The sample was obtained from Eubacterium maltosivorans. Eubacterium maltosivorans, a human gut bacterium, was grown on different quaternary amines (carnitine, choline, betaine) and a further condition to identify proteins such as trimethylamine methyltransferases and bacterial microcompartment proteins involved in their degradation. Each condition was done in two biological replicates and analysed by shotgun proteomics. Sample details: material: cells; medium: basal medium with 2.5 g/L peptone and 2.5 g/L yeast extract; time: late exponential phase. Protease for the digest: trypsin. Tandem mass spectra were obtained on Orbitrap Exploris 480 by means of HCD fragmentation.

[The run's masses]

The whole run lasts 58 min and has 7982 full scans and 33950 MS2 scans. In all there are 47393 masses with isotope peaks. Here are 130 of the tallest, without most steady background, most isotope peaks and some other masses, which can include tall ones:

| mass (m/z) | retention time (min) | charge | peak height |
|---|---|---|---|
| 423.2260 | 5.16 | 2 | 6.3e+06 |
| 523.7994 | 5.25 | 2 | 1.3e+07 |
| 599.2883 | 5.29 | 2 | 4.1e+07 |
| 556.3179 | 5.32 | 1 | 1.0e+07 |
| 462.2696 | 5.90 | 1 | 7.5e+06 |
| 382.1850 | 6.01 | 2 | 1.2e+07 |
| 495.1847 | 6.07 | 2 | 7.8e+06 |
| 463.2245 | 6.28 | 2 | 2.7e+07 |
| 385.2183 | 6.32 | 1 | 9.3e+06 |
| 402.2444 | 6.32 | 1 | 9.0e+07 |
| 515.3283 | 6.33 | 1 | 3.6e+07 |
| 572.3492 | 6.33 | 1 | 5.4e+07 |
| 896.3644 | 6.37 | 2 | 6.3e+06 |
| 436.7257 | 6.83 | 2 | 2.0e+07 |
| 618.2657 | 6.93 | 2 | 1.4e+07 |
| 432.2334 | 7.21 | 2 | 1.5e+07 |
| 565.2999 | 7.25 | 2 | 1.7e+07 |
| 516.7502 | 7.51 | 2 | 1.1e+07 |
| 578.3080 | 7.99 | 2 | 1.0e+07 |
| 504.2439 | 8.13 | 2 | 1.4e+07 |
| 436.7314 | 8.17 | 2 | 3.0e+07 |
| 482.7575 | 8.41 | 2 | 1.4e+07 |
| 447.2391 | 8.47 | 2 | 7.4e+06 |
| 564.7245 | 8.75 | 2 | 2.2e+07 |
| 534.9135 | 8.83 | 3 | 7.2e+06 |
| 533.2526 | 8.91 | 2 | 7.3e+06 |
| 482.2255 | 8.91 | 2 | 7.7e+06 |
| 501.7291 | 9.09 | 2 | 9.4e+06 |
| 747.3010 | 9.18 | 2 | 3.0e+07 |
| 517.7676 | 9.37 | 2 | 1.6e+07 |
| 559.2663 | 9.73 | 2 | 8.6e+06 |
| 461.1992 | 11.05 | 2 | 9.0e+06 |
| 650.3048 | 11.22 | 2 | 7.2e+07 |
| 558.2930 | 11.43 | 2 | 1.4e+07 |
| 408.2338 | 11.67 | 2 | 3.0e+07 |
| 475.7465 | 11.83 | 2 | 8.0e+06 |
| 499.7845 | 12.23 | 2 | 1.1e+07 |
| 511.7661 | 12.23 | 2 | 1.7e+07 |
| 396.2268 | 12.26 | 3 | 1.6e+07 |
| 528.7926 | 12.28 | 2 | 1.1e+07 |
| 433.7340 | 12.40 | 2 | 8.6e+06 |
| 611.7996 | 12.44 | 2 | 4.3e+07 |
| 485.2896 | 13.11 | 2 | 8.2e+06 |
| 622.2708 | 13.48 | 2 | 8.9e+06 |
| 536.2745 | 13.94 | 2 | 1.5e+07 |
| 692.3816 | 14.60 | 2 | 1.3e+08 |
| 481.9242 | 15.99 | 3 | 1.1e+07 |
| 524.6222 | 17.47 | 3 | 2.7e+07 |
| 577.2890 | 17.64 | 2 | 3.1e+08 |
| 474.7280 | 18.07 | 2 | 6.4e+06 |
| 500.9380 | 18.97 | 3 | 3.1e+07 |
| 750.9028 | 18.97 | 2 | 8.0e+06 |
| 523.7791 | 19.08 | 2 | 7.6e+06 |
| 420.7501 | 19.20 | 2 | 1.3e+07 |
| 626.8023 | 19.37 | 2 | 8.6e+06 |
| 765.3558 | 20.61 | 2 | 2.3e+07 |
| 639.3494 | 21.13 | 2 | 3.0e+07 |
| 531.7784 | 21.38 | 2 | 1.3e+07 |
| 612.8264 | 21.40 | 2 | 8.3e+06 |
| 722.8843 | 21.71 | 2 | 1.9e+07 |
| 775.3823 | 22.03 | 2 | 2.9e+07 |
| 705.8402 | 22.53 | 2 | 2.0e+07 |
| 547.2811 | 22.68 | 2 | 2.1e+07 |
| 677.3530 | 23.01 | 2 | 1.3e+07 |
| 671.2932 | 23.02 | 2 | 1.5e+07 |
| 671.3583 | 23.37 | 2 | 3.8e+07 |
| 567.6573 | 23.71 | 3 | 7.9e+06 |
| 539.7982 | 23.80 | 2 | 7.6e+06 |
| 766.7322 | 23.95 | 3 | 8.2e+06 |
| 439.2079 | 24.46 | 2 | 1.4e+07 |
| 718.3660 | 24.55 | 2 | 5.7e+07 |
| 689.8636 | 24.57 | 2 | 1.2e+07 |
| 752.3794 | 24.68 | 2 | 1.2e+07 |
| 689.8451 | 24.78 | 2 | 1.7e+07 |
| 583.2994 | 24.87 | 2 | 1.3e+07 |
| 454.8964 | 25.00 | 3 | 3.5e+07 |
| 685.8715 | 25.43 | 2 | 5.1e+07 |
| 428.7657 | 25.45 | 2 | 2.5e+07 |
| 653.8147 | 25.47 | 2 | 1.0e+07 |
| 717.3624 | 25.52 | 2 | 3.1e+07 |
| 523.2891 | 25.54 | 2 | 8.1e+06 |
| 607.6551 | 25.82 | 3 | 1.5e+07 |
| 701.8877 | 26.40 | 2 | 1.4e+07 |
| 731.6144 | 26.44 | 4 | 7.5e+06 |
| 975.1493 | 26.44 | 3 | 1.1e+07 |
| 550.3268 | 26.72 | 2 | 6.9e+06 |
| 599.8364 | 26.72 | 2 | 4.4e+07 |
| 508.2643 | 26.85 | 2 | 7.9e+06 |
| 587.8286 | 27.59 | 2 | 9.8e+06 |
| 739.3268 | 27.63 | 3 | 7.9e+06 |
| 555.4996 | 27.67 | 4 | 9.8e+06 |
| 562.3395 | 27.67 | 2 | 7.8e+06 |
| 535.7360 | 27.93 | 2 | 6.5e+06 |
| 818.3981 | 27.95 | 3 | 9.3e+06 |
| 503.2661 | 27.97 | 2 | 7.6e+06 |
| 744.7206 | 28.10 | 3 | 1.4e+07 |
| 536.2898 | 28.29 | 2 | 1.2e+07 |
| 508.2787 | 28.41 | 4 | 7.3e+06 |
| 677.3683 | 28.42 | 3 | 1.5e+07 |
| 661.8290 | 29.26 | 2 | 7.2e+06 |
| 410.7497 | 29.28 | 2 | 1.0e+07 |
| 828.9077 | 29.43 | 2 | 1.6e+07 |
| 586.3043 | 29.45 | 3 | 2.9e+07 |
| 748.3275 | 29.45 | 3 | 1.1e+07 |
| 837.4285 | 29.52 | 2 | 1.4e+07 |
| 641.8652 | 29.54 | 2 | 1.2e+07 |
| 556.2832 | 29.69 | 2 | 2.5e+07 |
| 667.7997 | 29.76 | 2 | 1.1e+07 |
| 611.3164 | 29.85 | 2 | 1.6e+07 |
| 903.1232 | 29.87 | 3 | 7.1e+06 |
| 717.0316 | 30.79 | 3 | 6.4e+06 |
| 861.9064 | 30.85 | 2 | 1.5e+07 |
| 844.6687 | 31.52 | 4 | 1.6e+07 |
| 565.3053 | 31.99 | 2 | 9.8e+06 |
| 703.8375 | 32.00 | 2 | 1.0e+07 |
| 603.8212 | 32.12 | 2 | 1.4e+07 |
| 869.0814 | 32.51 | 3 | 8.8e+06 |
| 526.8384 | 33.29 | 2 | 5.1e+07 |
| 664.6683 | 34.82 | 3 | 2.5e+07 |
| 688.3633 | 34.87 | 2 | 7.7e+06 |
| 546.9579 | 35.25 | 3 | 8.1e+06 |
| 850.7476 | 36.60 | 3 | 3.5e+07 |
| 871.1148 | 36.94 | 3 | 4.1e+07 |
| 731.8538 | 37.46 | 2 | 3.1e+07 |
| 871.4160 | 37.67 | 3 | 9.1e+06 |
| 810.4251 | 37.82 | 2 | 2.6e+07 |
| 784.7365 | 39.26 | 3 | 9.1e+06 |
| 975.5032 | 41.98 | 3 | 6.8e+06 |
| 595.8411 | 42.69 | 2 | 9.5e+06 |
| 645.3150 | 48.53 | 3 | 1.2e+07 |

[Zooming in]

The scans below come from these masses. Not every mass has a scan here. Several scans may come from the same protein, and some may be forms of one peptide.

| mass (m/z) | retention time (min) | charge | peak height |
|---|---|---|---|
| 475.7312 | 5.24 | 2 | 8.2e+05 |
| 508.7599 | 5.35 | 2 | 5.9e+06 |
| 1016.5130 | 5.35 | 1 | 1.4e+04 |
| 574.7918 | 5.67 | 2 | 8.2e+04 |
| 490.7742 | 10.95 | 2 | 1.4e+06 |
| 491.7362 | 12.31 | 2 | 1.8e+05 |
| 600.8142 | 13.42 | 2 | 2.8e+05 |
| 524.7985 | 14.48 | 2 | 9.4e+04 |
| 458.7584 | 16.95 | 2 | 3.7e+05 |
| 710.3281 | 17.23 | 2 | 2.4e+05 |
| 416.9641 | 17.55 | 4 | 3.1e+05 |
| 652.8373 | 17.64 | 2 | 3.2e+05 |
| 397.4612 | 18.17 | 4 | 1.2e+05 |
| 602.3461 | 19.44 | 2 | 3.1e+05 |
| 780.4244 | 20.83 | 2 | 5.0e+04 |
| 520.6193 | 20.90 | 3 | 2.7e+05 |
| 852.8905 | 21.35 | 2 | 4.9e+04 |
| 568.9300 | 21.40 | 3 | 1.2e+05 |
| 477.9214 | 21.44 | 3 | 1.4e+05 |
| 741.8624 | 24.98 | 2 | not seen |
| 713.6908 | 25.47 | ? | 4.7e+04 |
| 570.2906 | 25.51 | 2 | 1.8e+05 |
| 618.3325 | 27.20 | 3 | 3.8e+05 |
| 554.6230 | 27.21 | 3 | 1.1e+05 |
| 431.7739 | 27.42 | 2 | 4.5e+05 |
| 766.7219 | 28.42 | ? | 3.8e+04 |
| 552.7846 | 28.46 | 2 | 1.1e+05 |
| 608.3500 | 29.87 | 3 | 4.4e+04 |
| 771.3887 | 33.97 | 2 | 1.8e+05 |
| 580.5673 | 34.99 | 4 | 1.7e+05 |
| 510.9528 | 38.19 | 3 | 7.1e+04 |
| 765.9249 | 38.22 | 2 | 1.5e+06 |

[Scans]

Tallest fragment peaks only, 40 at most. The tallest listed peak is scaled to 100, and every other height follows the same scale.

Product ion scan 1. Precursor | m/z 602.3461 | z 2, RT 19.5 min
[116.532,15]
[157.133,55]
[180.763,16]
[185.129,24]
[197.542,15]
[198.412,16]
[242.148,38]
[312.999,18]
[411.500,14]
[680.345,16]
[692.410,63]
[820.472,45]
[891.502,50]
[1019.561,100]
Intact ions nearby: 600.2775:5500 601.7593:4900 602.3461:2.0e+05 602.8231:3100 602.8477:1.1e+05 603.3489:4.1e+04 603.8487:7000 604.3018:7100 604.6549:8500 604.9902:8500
Best match: AIGAAQGVVYVR
Confidence: 0.90
Source protein: NADH-quinone oxidoreductase subunit NuoF (CPZ25_006595, A0A4P9C6A1)
Peak annotations: 692.410 y6; 820.472 y7; 891.502 y8; 1019.561 y10; 185.129 b2; 242.148 b3; 157.133 a2

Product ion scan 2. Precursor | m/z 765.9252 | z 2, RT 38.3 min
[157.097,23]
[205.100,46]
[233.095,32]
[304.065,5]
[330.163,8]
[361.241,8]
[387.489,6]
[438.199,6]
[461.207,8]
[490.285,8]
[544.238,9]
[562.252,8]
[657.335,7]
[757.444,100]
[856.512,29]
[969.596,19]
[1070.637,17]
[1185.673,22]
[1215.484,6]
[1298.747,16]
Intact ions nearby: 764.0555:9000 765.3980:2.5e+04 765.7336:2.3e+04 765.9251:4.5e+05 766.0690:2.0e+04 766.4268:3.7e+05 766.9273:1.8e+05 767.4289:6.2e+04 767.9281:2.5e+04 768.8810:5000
Best match: TMLDTLVPAVETLK
Confidence: 0.99
Source protein: phosphoenolpyruvate--glycerone phosphotransferase (dhaL, A0A4V1GM94)
Peak annotations: 361.241 y3; 490.285 y4; 757.444 y7; 856.512 y8; 969.596 y9; 1070.637 y10; 1185.673 y11; 1298.747 y12; 233.095 b2; 461.207 b4; 562.252 b5; 544.238 b5-H2O; 205.100 a2; 330.163 LDT internal

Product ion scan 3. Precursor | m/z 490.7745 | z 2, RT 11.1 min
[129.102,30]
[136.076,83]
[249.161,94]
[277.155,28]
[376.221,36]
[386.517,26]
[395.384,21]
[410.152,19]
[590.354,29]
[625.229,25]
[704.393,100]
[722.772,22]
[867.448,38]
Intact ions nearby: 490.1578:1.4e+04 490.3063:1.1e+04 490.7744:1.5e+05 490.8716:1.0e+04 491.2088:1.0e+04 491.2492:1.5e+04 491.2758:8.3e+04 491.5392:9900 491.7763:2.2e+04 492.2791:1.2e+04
Best match: LYNTLTQK
Confidence: 0.99
Source protein: Cysteine--tRNA ligase (cysS, A0A4P9C7G6)
Peak annotations: 376.221 y3; 590.354 y5; 704.393 y6; 867.448 y7; 277.155 b2; 129.102 y1-H2O; 249.161 a2; 136.076 imm. Y

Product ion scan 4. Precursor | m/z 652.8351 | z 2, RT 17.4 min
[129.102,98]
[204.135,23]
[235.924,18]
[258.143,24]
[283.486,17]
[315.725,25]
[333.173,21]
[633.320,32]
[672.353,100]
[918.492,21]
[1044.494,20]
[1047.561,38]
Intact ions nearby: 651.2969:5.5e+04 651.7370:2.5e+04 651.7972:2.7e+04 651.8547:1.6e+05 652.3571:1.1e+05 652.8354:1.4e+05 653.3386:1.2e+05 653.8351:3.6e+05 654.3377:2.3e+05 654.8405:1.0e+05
Best match: KEEFVPIEEGK
Confidence: 0.90
Source protein: Cysteine--tRNA ligase (cysS, A0A4P9C7G6)
Peak annotations: 204.135 y2; 333.173 y3; 672.353 y6; 918.492 y8; 258.143 b2; 633.320 b5; 129.102 y1-H2O

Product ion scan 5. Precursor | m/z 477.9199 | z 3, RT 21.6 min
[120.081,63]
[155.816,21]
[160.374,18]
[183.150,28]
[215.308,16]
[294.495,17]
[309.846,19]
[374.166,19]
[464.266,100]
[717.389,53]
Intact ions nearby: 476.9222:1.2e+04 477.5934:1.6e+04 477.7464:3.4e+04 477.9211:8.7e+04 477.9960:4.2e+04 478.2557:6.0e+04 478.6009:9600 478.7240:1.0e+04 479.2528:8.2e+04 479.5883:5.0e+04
Best match: EEFVPIEEGKVR
Confidence: 0.60
Alternative assignments: anything else (confidence 0.40)
Source protein: Cysteine--tRNA ligase (cysS, A0A4P9C7G6), if the peptide is right
Peak annotations: 717.389 y6; 464.266 y8++; 120.081 imm. F

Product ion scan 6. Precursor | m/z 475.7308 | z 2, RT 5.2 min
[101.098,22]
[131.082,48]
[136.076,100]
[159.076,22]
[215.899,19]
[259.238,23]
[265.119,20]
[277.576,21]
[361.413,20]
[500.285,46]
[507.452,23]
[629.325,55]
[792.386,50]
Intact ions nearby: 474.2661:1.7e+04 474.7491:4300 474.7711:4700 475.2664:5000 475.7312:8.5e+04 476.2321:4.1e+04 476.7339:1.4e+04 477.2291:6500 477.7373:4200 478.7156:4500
Best match: SAYEGGAAPK
Confidence: 0.90
Source protein: phosphoenolpyruvate--glycerone phosphotransferase (dhaL, A0A4V1GM94)
Peak annotations: 500.285 y6; 629.325 y7; 792.386 y8; 159.076 b2; 131.082 a2; 136.076 imm. Y

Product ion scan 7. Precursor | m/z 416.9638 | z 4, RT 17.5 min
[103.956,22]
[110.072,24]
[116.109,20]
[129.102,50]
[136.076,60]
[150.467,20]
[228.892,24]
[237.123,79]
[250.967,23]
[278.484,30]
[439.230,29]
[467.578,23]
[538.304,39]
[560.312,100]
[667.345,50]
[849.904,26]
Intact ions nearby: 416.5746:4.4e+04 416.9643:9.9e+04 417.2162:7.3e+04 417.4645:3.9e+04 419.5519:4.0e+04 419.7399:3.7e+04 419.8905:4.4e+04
Best match: TYSGHPGGLKEVTYR
Confidence: 0.90
Source protein: Large ribosomal subunit protein uL13 (rplM, A0A4V1GM15)
Peak annotations: 439.230 y3; 538.304 y4; 667.345 y5; 560.312 y10++; 467.578 y13+++; 237.123 a2; 110.072 imm. H; 136.076 imm. Y

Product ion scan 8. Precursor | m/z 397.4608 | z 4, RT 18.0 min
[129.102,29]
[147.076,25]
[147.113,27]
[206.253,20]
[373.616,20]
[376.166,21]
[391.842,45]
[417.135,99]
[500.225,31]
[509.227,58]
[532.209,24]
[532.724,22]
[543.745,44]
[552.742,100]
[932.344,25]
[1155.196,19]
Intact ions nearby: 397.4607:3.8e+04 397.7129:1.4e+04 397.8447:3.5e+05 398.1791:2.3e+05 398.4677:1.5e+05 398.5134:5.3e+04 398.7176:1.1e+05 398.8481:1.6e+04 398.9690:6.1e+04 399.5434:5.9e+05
Best match: none found

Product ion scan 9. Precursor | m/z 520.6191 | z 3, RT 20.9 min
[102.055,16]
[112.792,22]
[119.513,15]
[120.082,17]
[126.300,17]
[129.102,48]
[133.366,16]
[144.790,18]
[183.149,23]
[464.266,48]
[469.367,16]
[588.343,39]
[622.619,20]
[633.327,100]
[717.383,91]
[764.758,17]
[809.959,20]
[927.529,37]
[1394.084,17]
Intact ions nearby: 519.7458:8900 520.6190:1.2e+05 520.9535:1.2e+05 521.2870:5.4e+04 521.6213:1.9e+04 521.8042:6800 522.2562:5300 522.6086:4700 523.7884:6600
Relative to scan 4, this peptide measures about 255.18 Da heavier. Shared peaks include scan 4's b5. Moved by the same mass: that scan's y3 to 588.343 (y5 here), y6 to 927.529 (y8 here).
Best match: KEEFVPIEEGKVR
Confidence: 0.90
Source protein: Cysteine--tRNA ligase (cysS, A0A4P9C7G6)
Peak annotations: 588.343 y5; 717.383 y6; 927.529 y8; 464.266 y8++; 633.327 b5; 102.055 imm. E; 120.082 imm. F

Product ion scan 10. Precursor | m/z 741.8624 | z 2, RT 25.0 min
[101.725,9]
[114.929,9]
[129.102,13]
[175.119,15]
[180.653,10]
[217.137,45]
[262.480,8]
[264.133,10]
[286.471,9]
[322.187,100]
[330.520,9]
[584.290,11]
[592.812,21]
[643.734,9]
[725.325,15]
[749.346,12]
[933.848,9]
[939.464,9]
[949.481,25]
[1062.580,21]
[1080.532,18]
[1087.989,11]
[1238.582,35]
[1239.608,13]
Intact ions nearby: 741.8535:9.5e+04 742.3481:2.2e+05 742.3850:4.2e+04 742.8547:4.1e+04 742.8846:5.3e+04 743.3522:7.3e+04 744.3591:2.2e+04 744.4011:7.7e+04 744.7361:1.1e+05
Best match: MIGTMTVNTEVMR
Confidence: 0.90
Source protein: Argininosuccinate lyase (argH, A0A4P9C4N4)
Peak annotations: 175.119 y1; 749.346 y6; 949.481 y8; 1080.532 y9; 1238.582 y11; 217.137 a2

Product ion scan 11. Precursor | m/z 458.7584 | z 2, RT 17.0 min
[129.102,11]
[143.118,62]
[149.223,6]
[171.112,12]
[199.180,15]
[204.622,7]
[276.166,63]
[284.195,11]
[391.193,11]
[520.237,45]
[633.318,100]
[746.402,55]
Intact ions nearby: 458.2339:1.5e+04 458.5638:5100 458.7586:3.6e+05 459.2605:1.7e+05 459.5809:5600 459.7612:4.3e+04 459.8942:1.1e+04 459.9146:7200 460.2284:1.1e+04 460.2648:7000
Best match: GIILEDTR
Confidence: 0.99
Source protein: Cysteine--tRNA ligase (cysS, A0A4P9C7G6)
Peak annotations: 276.166 y2; 391.193 y3; 520.237 y4; 633.318 y5; 746.402 y6; 171.112 b2; 284.195 b3; 143.118 a2

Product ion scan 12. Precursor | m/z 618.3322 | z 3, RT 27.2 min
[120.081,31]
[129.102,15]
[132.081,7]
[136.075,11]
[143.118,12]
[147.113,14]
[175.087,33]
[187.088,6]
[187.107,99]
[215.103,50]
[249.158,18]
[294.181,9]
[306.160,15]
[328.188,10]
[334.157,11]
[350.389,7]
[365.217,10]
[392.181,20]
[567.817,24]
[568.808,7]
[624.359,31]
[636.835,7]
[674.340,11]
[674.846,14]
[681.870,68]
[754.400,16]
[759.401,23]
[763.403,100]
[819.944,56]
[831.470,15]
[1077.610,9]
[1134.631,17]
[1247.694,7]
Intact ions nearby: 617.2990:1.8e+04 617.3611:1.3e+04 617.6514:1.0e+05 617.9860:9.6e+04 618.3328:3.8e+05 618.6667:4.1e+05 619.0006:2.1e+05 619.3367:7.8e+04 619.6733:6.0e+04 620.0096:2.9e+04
Best match: DVIYDIGGGIKNDKAFK
Confidence: 0.99
Source protein: NADH-quinone oxidoreductase subunit NuoF (CPZ25_006595, A0A4P9C6A1)
Peak annotations: 147.113 y1; 294.181 y2; 365.217 y3; 1077.610 y10; 1134.631 y11; 567.817 y11++; 1247.694 y12; 624.359 y12++; 681.870 y13++; 763.403 y14++; 819.944 y15++; 215.103 b2; 328.188 b3; 129.102 y1-H2O; 754.400 y14-H2O++; 187.107 a2; 392.181 IYD internal; 120.081 imm. F; 136.075 imm. Y

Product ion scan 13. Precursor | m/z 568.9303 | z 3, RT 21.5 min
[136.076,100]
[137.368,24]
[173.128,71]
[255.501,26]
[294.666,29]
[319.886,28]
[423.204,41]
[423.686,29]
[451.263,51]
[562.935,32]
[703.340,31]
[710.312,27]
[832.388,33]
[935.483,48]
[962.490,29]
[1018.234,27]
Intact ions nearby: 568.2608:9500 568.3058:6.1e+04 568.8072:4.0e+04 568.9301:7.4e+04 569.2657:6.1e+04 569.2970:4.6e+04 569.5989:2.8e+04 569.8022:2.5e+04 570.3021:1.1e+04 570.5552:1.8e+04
Best match: YFRNEYEDHIYR
Confidence: 0.90
Source protein: NADH-quinone oxidoreductase subunit NuoF (CPZ25_006595, A0A4P9C6A1)
Peak annotations: 451.263 y3; 294.666 y4++; 703.340 y5; 832.388 y6; 710.312 b5; 562.935 parent-H2O+++; 136.076 imm. Y

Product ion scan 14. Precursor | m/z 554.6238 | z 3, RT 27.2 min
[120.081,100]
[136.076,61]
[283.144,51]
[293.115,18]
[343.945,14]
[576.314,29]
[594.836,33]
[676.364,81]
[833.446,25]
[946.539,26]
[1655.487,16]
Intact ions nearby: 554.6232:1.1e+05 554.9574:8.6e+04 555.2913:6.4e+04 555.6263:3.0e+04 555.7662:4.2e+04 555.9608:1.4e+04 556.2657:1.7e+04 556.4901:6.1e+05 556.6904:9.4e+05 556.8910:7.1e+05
Best match: FYYEILEKDASRK
Confidence: 0.90
Source protein: TetR/AcrR family transcriptional regulator (CPZ25_006090, A0A4P9C8E3)
Peak annotations: 576.314 y5; 833.446 y7; 946.539 y8; 594.836 y10++; 676.364 y11++; 283.144 a2; 293.115 YE internal; 120.081 imm. F; 136.076 imm. Y

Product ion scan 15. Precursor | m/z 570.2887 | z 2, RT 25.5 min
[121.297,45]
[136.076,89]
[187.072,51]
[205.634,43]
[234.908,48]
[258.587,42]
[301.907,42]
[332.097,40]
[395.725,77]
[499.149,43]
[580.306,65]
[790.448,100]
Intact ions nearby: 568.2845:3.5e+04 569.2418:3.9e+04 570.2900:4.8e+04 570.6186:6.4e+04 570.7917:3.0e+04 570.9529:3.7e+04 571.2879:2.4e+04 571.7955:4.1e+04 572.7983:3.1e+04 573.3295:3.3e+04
Best match: EGYPIEYIR
Confidence: 0.90
Source protein: UDP-N-acetylglucosamine--N-acetylmuramyl-(pentapeptide) pyrophosphoryl-undecaprenol N-acetylglucosamine transferase (murG, A0A2A5TG79)
Peak annotations: 580.306 y4; 790.448 y6; 395.725 y6++; 187.072 b2; 136.076 imm. Y

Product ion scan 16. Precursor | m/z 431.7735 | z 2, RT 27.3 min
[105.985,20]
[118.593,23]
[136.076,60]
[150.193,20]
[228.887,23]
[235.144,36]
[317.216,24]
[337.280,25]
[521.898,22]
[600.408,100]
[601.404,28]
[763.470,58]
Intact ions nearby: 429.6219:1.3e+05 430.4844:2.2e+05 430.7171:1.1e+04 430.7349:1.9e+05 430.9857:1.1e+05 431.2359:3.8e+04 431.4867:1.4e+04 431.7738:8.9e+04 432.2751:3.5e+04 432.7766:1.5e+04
Best match: VYGILGIK
Confidence: 0.90
Source protein: CRISPR-associated protein (CPZ25_013990, A0A4P9CA33)
Peak annotations: 317.216 y3; 600.408 y6; 763.470 y7; 235.144 a2; 136.076 imm. Y

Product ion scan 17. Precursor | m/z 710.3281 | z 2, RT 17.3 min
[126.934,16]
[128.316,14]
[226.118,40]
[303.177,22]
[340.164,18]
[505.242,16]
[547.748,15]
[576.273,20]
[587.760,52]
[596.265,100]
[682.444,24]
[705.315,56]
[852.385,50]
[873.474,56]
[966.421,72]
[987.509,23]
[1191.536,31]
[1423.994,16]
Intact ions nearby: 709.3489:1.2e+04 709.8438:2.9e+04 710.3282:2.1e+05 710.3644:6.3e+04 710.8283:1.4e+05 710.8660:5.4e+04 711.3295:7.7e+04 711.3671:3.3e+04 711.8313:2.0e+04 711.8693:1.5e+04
Best match: LDPQNFEASDGAR
Confidence: 0.99
Source protein: Alpha/beta hydrolase (CPZ25_019210, A0A4P9CCE6)
Peak annotations: 303.177 y3; 505.242 y5; 576.273 y6; 705.315 y7; 852.385 y8; 966.421 y9; 547.748 y10++; 1191.536 y11; 596.265 y11++; 587.760 y11-NH3++; 226.118 PQ internal

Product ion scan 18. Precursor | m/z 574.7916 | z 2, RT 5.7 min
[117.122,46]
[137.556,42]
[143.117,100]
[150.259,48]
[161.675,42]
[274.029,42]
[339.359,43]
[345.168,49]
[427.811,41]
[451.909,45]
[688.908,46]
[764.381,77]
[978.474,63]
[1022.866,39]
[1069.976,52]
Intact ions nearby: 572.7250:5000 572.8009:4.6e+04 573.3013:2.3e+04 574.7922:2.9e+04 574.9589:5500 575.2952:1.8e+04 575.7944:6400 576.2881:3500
Best match: GIDVSDTKGEK
Confidence: 0.60
Alternative assignments: anything else (confidence 0.40)
Source protein: Trimethylamine methyltransferase (CPZ25_013745, A0A4P9C9T2), if the peptide is right
Peak annotations: 764.381 y7; 978.474 y9; 143.117 a2

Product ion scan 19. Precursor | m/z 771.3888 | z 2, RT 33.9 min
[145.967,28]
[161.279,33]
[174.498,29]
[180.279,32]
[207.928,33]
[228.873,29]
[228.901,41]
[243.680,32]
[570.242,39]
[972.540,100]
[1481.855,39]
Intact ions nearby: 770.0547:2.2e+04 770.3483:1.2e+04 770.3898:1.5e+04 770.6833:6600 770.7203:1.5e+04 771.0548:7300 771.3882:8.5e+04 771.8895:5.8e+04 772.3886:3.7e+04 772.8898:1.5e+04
Best match: VSDHMPEIIEMIK
Confidence: 0.60
Alternative assignments: anything else (confidence 0.40)
Source protein: Cysteine--tRNA ligase (cysS, A0A4P9C7G6), if the peptide is right
Peak annotations: 972.540 y8; 570.242 b5

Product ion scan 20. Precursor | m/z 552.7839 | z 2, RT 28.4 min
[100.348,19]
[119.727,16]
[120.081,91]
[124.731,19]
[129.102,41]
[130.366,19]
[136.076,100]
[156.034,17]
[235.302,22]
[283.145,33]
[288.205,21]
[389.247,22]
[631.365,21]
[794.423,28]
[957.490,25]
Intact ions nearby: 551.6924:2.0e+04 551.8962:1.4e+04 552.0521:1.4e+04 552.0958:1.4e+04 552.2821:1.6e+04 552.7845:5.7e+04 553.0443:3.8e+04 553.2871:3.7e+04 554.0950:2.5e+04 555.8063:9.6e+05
Best match: FYYEILEK
Confidence: 0.99
Source protein: TetR/AcrR family transcriptional regulator (CPZ25_006090, A0A4P9C8E3)
Peak annotations: 389.247 y3; 631.365 y5; 794.423 y6; 957.490 y7; 129.102 y1-H2O; 283.145 a2; 120.081 imm. F; 136.076 imm. Y

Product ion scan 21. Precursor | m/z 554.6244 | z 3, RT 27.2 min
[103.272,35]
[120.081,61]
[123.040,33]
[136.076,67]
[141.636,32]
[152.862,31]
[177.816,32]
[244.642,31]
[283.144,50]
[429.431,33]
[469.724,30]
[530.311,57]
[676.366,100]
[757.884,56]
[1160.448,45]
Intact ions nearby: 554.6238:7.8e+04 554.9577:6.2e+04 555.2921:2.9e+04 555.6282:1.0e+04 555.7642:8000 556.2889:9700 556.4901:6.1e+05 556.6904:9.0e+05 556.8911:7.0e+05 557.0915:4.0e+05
Best match: FYYEILEKDASRK
Confidence: 0.90
Source protein: TetR/AcrR family transcriptional regulator (CPZ25_006090, A0A4P9C8E3)
Peak annotations: 530.311 y9++; 676.366 y11++; 757.884 y12++; 283.144 a2; 120.081 imm. F; 136.076 imm. Y

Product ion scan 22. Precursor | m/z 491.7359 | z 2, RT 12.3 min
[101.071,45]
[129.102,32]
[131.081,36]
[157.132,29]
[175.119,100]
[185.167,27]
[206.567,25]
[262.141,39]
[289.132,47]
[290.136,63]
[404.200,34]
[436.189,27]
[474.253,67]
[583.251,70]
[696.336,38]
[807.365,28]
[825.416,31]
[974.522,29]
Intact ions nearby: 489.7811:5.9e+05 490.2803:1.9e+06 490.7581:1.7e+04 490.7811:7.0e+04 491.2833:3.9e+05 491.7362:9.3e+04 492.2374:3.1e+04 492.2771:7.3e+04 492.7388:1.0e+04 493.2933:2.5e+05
Best match: SAQIFC(+71.04)DK
Confidence: 0.90
Source protein: HPr kinase/phosphorylase (hprK, A0A4V1GMG9)
Peak annotations: 262.141 y2; 436.189 y3; 583.251 y4; 696.336 y5; 129.102 y1-H2O; 807.365 y6-NH3; 131.081 a2; 101.071 imm. Q

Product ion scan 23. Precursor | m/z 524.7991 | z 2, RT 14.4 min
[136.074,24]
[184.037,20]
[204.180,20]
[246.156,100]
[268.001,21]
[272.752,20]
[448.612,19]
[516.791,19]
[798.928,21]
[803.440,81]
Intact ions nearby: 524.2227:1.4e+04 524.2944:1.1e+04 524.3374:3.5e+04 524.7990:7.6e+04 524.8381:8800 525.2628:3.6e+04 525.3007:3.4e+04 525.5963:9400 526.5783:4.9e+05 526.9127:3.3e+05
Best match: RLVYVGDAR
Confidence: 0.45
Alternative assignments: anything else (confidence 0.55)
Source protein: Ornithine carbamoyltransferase (argF, A0A4P9CCQ4), if the peptide is right
Peak annotations: 246.156 y2; 803.440 b7; 136.074 imm. Y

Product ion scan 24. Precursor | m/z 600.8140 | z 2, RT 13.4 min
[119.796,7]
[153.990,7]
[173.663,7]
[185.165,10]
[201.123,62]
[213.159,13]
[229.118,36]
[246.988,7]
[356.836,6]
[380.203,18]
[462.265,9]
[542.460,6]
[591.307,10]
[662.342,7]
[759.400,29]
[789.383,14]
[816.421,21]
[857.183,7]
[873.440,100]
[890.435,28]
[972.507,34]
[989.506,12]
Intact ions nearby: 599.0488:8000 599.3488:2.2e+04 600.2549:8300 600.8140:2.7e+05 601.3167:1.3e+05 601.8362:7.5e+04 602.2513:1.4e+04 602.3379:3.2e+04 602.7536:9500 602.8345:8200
Best match: DIVGGPAESTVR
Confidence: 0.99
Source protein: Argininosuccinate lyase (argH, A0A4P9C4N4)
Peak annotations: 462.265 y4; 591.307 y5; 662.342 y6; 759.400 y7; 380.203 y7++; 816.421 y8; 873.440 y9; 972.507 y10; 229.118 b2; 201.123 a2; 185.165 IV-CO internal; 213.159 IV internal

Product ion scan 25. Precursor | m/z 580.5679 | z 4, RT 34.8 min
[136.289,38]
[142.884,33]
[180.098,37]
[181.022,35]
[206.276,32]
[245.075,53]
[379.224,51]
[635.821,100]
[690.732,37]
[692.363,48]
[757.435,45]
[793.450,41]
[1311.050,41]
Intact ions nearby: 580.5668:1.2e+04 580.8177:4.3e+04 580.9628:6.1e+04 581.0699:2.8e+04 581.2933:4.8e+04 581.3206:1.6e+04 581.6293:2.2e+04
Best match: GKSTTGEKTMLDTLVPAVETLK
Confidence: 0.55
Alternative assignments: anything else (confidence 0.45)
Source protein: phosphoenolpyruvate--glycerone phosphotransferase (dhaL, A0A4V1GM94), if the peptide is right
Peak annotations: 757.435 y7; 379.224 y7++

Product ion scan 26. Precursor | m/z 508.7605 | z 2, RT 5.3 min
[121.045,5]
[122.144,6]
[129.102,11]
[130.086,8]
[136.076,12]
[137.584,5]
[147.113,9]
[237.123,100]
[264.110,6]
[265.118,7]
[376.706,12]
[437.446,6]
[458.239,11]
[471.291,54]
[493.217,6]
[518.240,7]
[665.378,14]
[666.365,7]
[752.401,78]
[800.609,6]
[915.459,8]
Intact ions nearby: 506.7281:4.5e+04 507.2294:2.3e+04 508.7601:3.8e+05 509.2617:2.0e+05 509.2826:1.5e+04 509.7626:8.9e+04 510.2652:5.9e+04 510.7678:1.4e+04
Best match: TYSGHPGGLK
Confidence: 0.99
Source protein: Large ribosomal subunit protein uL13 (rplM, A0A4V1GM15)
Peak annotations: 147.113 y1; 471.291 y5; 665.378 y7; 752.401 y8; 376.706 y8++; 915.459 y9; 458.239 y9++; 265.118 b2; 129.102 y1-H2O; 130.086 y1-NH3; 237.123 a2; 136.076 imm. Y

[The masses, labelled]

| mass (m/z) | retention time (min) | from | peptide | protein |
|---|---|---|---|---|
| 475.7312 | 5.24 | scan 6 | SAYEGGAAPK | dhaL |
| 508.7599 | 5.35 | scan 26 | TYSGHPGGLK | rplM |
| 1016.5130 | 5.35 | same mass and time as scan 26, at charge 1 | TYSGHPGGLK | rplM |
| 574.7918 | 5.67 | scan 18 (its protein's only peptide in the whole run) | GIDVSDTKGEK (uncertain) | Trimethylamine methyltransferase (A0A4P9C9T2), if the peptide is right (rests on one peptide) |
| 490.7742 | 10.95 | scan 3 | LYNTLTQK | cysS |
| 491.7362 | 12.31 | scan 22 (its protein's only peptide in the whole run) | SAQIFC(+71.04)DK | hprK (rests on one peptide) |
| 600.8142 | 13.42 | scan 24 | DIVGGPAESTVR | argH |
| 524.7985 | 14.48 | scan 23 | RLVYVGDAR (only a guess) | argF, if the peptide is right |
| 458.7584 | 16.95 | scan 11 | GIILEDTR | cysS |
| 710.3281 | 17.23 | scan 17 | LDPQNFEASDGAR | Alpha/beta hydrolase (A0A4P9CCE6) |
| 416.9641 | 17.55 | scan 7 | TYSGHPGGLKEVTYR | rplM |
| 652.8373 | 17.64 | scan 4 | KEEFVPIEEGK | cysS |
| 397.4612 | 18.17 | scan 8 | unknown | - |
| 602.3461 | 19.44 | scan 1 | AIGAAQGVVYVR | NADH-quinone oxidoreductase subunit NuoF (A0A4P9C6A1) |
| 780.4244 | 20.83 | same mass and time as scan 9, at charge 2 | KEEFVPIEEGKVR | cysS |
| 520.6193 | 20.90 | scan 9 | KEEFVPIEEGKVR | cysS |
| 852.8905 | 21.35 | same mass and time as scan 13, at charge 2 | YFRNEYEDHIYR | NADH-quinone oxidoreductase subunit NuoF (A0A4P9C6A1) |
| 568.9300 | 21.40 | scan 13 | YFRNEYEDHIYR | NADH-quinone oxidoreductase subunit NuoF (A0A4P9C6A1) |
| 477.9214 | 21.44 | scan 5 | EEFVPIEEGKVR (uncertain) | cysS, if the peptide is right |
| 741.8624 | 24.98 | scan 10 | MIGTMTVNTEVMR | argH |
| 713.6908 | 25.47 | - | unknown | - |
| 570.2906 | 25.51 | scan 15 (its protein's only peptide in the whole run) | EGYPIEYIR | murG (rests on one peptide) |
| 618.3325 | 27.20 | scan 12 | DVIYDIGGGIKNDKAFK | NADH-quinone oxidoreductase subunit NuoF (A0A4P9C6A1) |
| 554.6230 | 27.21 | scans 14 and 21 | FYYEILEKDASRK | TetR/AcrR family transcriptional regulator (A0A4P9C8E3) |
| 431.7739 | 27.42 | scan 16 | VYGILGIK | CRISPR-associated protein (A0A4P9CA33) |
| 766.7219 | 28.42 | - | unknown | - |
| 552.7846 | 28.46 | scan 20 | FYYEILEK | TetR/AcrR family transcriptional regulator (A0A4P9C8E3) |
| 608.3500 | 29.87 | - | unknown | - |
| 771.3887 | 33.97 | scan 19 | VSDHMPEIIEMIK (uncertain) | cysS, if the peptide is right |
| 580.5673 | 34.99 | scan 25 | GKSTTGEKTMLDTLVPAVETLK (uncertain) | dhaL, if the peptide is right |
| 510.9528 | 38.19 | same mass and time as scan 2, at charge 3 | TMLDTLVPAVETLK | dhaL |
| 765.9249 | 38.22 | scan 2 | TMLDTLVPAVETLK | dhaL |

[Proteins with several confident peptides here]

- Scans 1, 12 and 13: 3 peptides of NADH-quinone oxidoreductase subunit NuoF (CPZ25_006595, A0A4P9C6A1). These scans cover residues 215-226, 365-381 and 506-517 of its 586 residues.
- Scans 2 and 6: 2 peptides of phosphoenolpyruvate--glycerone phosphotransferase (dhaL, A0A4V1GM94). These scans cover residues 135-158 of its 215 residues. Scan 25 may belong here too.
- Scans 3, 4, 9 and 11: 4 peptides of Cysteine--tRNA ligase (cysS, A0A4P9C7G6). These scans cover residues 3-23 and 450-457 of its 465 residues. Scans 5 and 19 may belong here too.
- Scans 7 and 26: 2 peptides of Large ribosomal subunit protein uL13 (rplM, A0A4V1GM15). These scans cover residues 79-93 of its 145 residues.
- Scans 10 and 24: 2 peptides of Argininosuccinate lyase (argH, A0A4P9C4N4). These scans cover residues 345-357 and 435-446 of its 459 residues.
- Scans 14, 20 and 21: 2 peptides of TetR/AcrR family transcriptional regulator (CPZ25_006090, A0A4P9C8E3). These scans cover residues 108-120 of its 218 residues.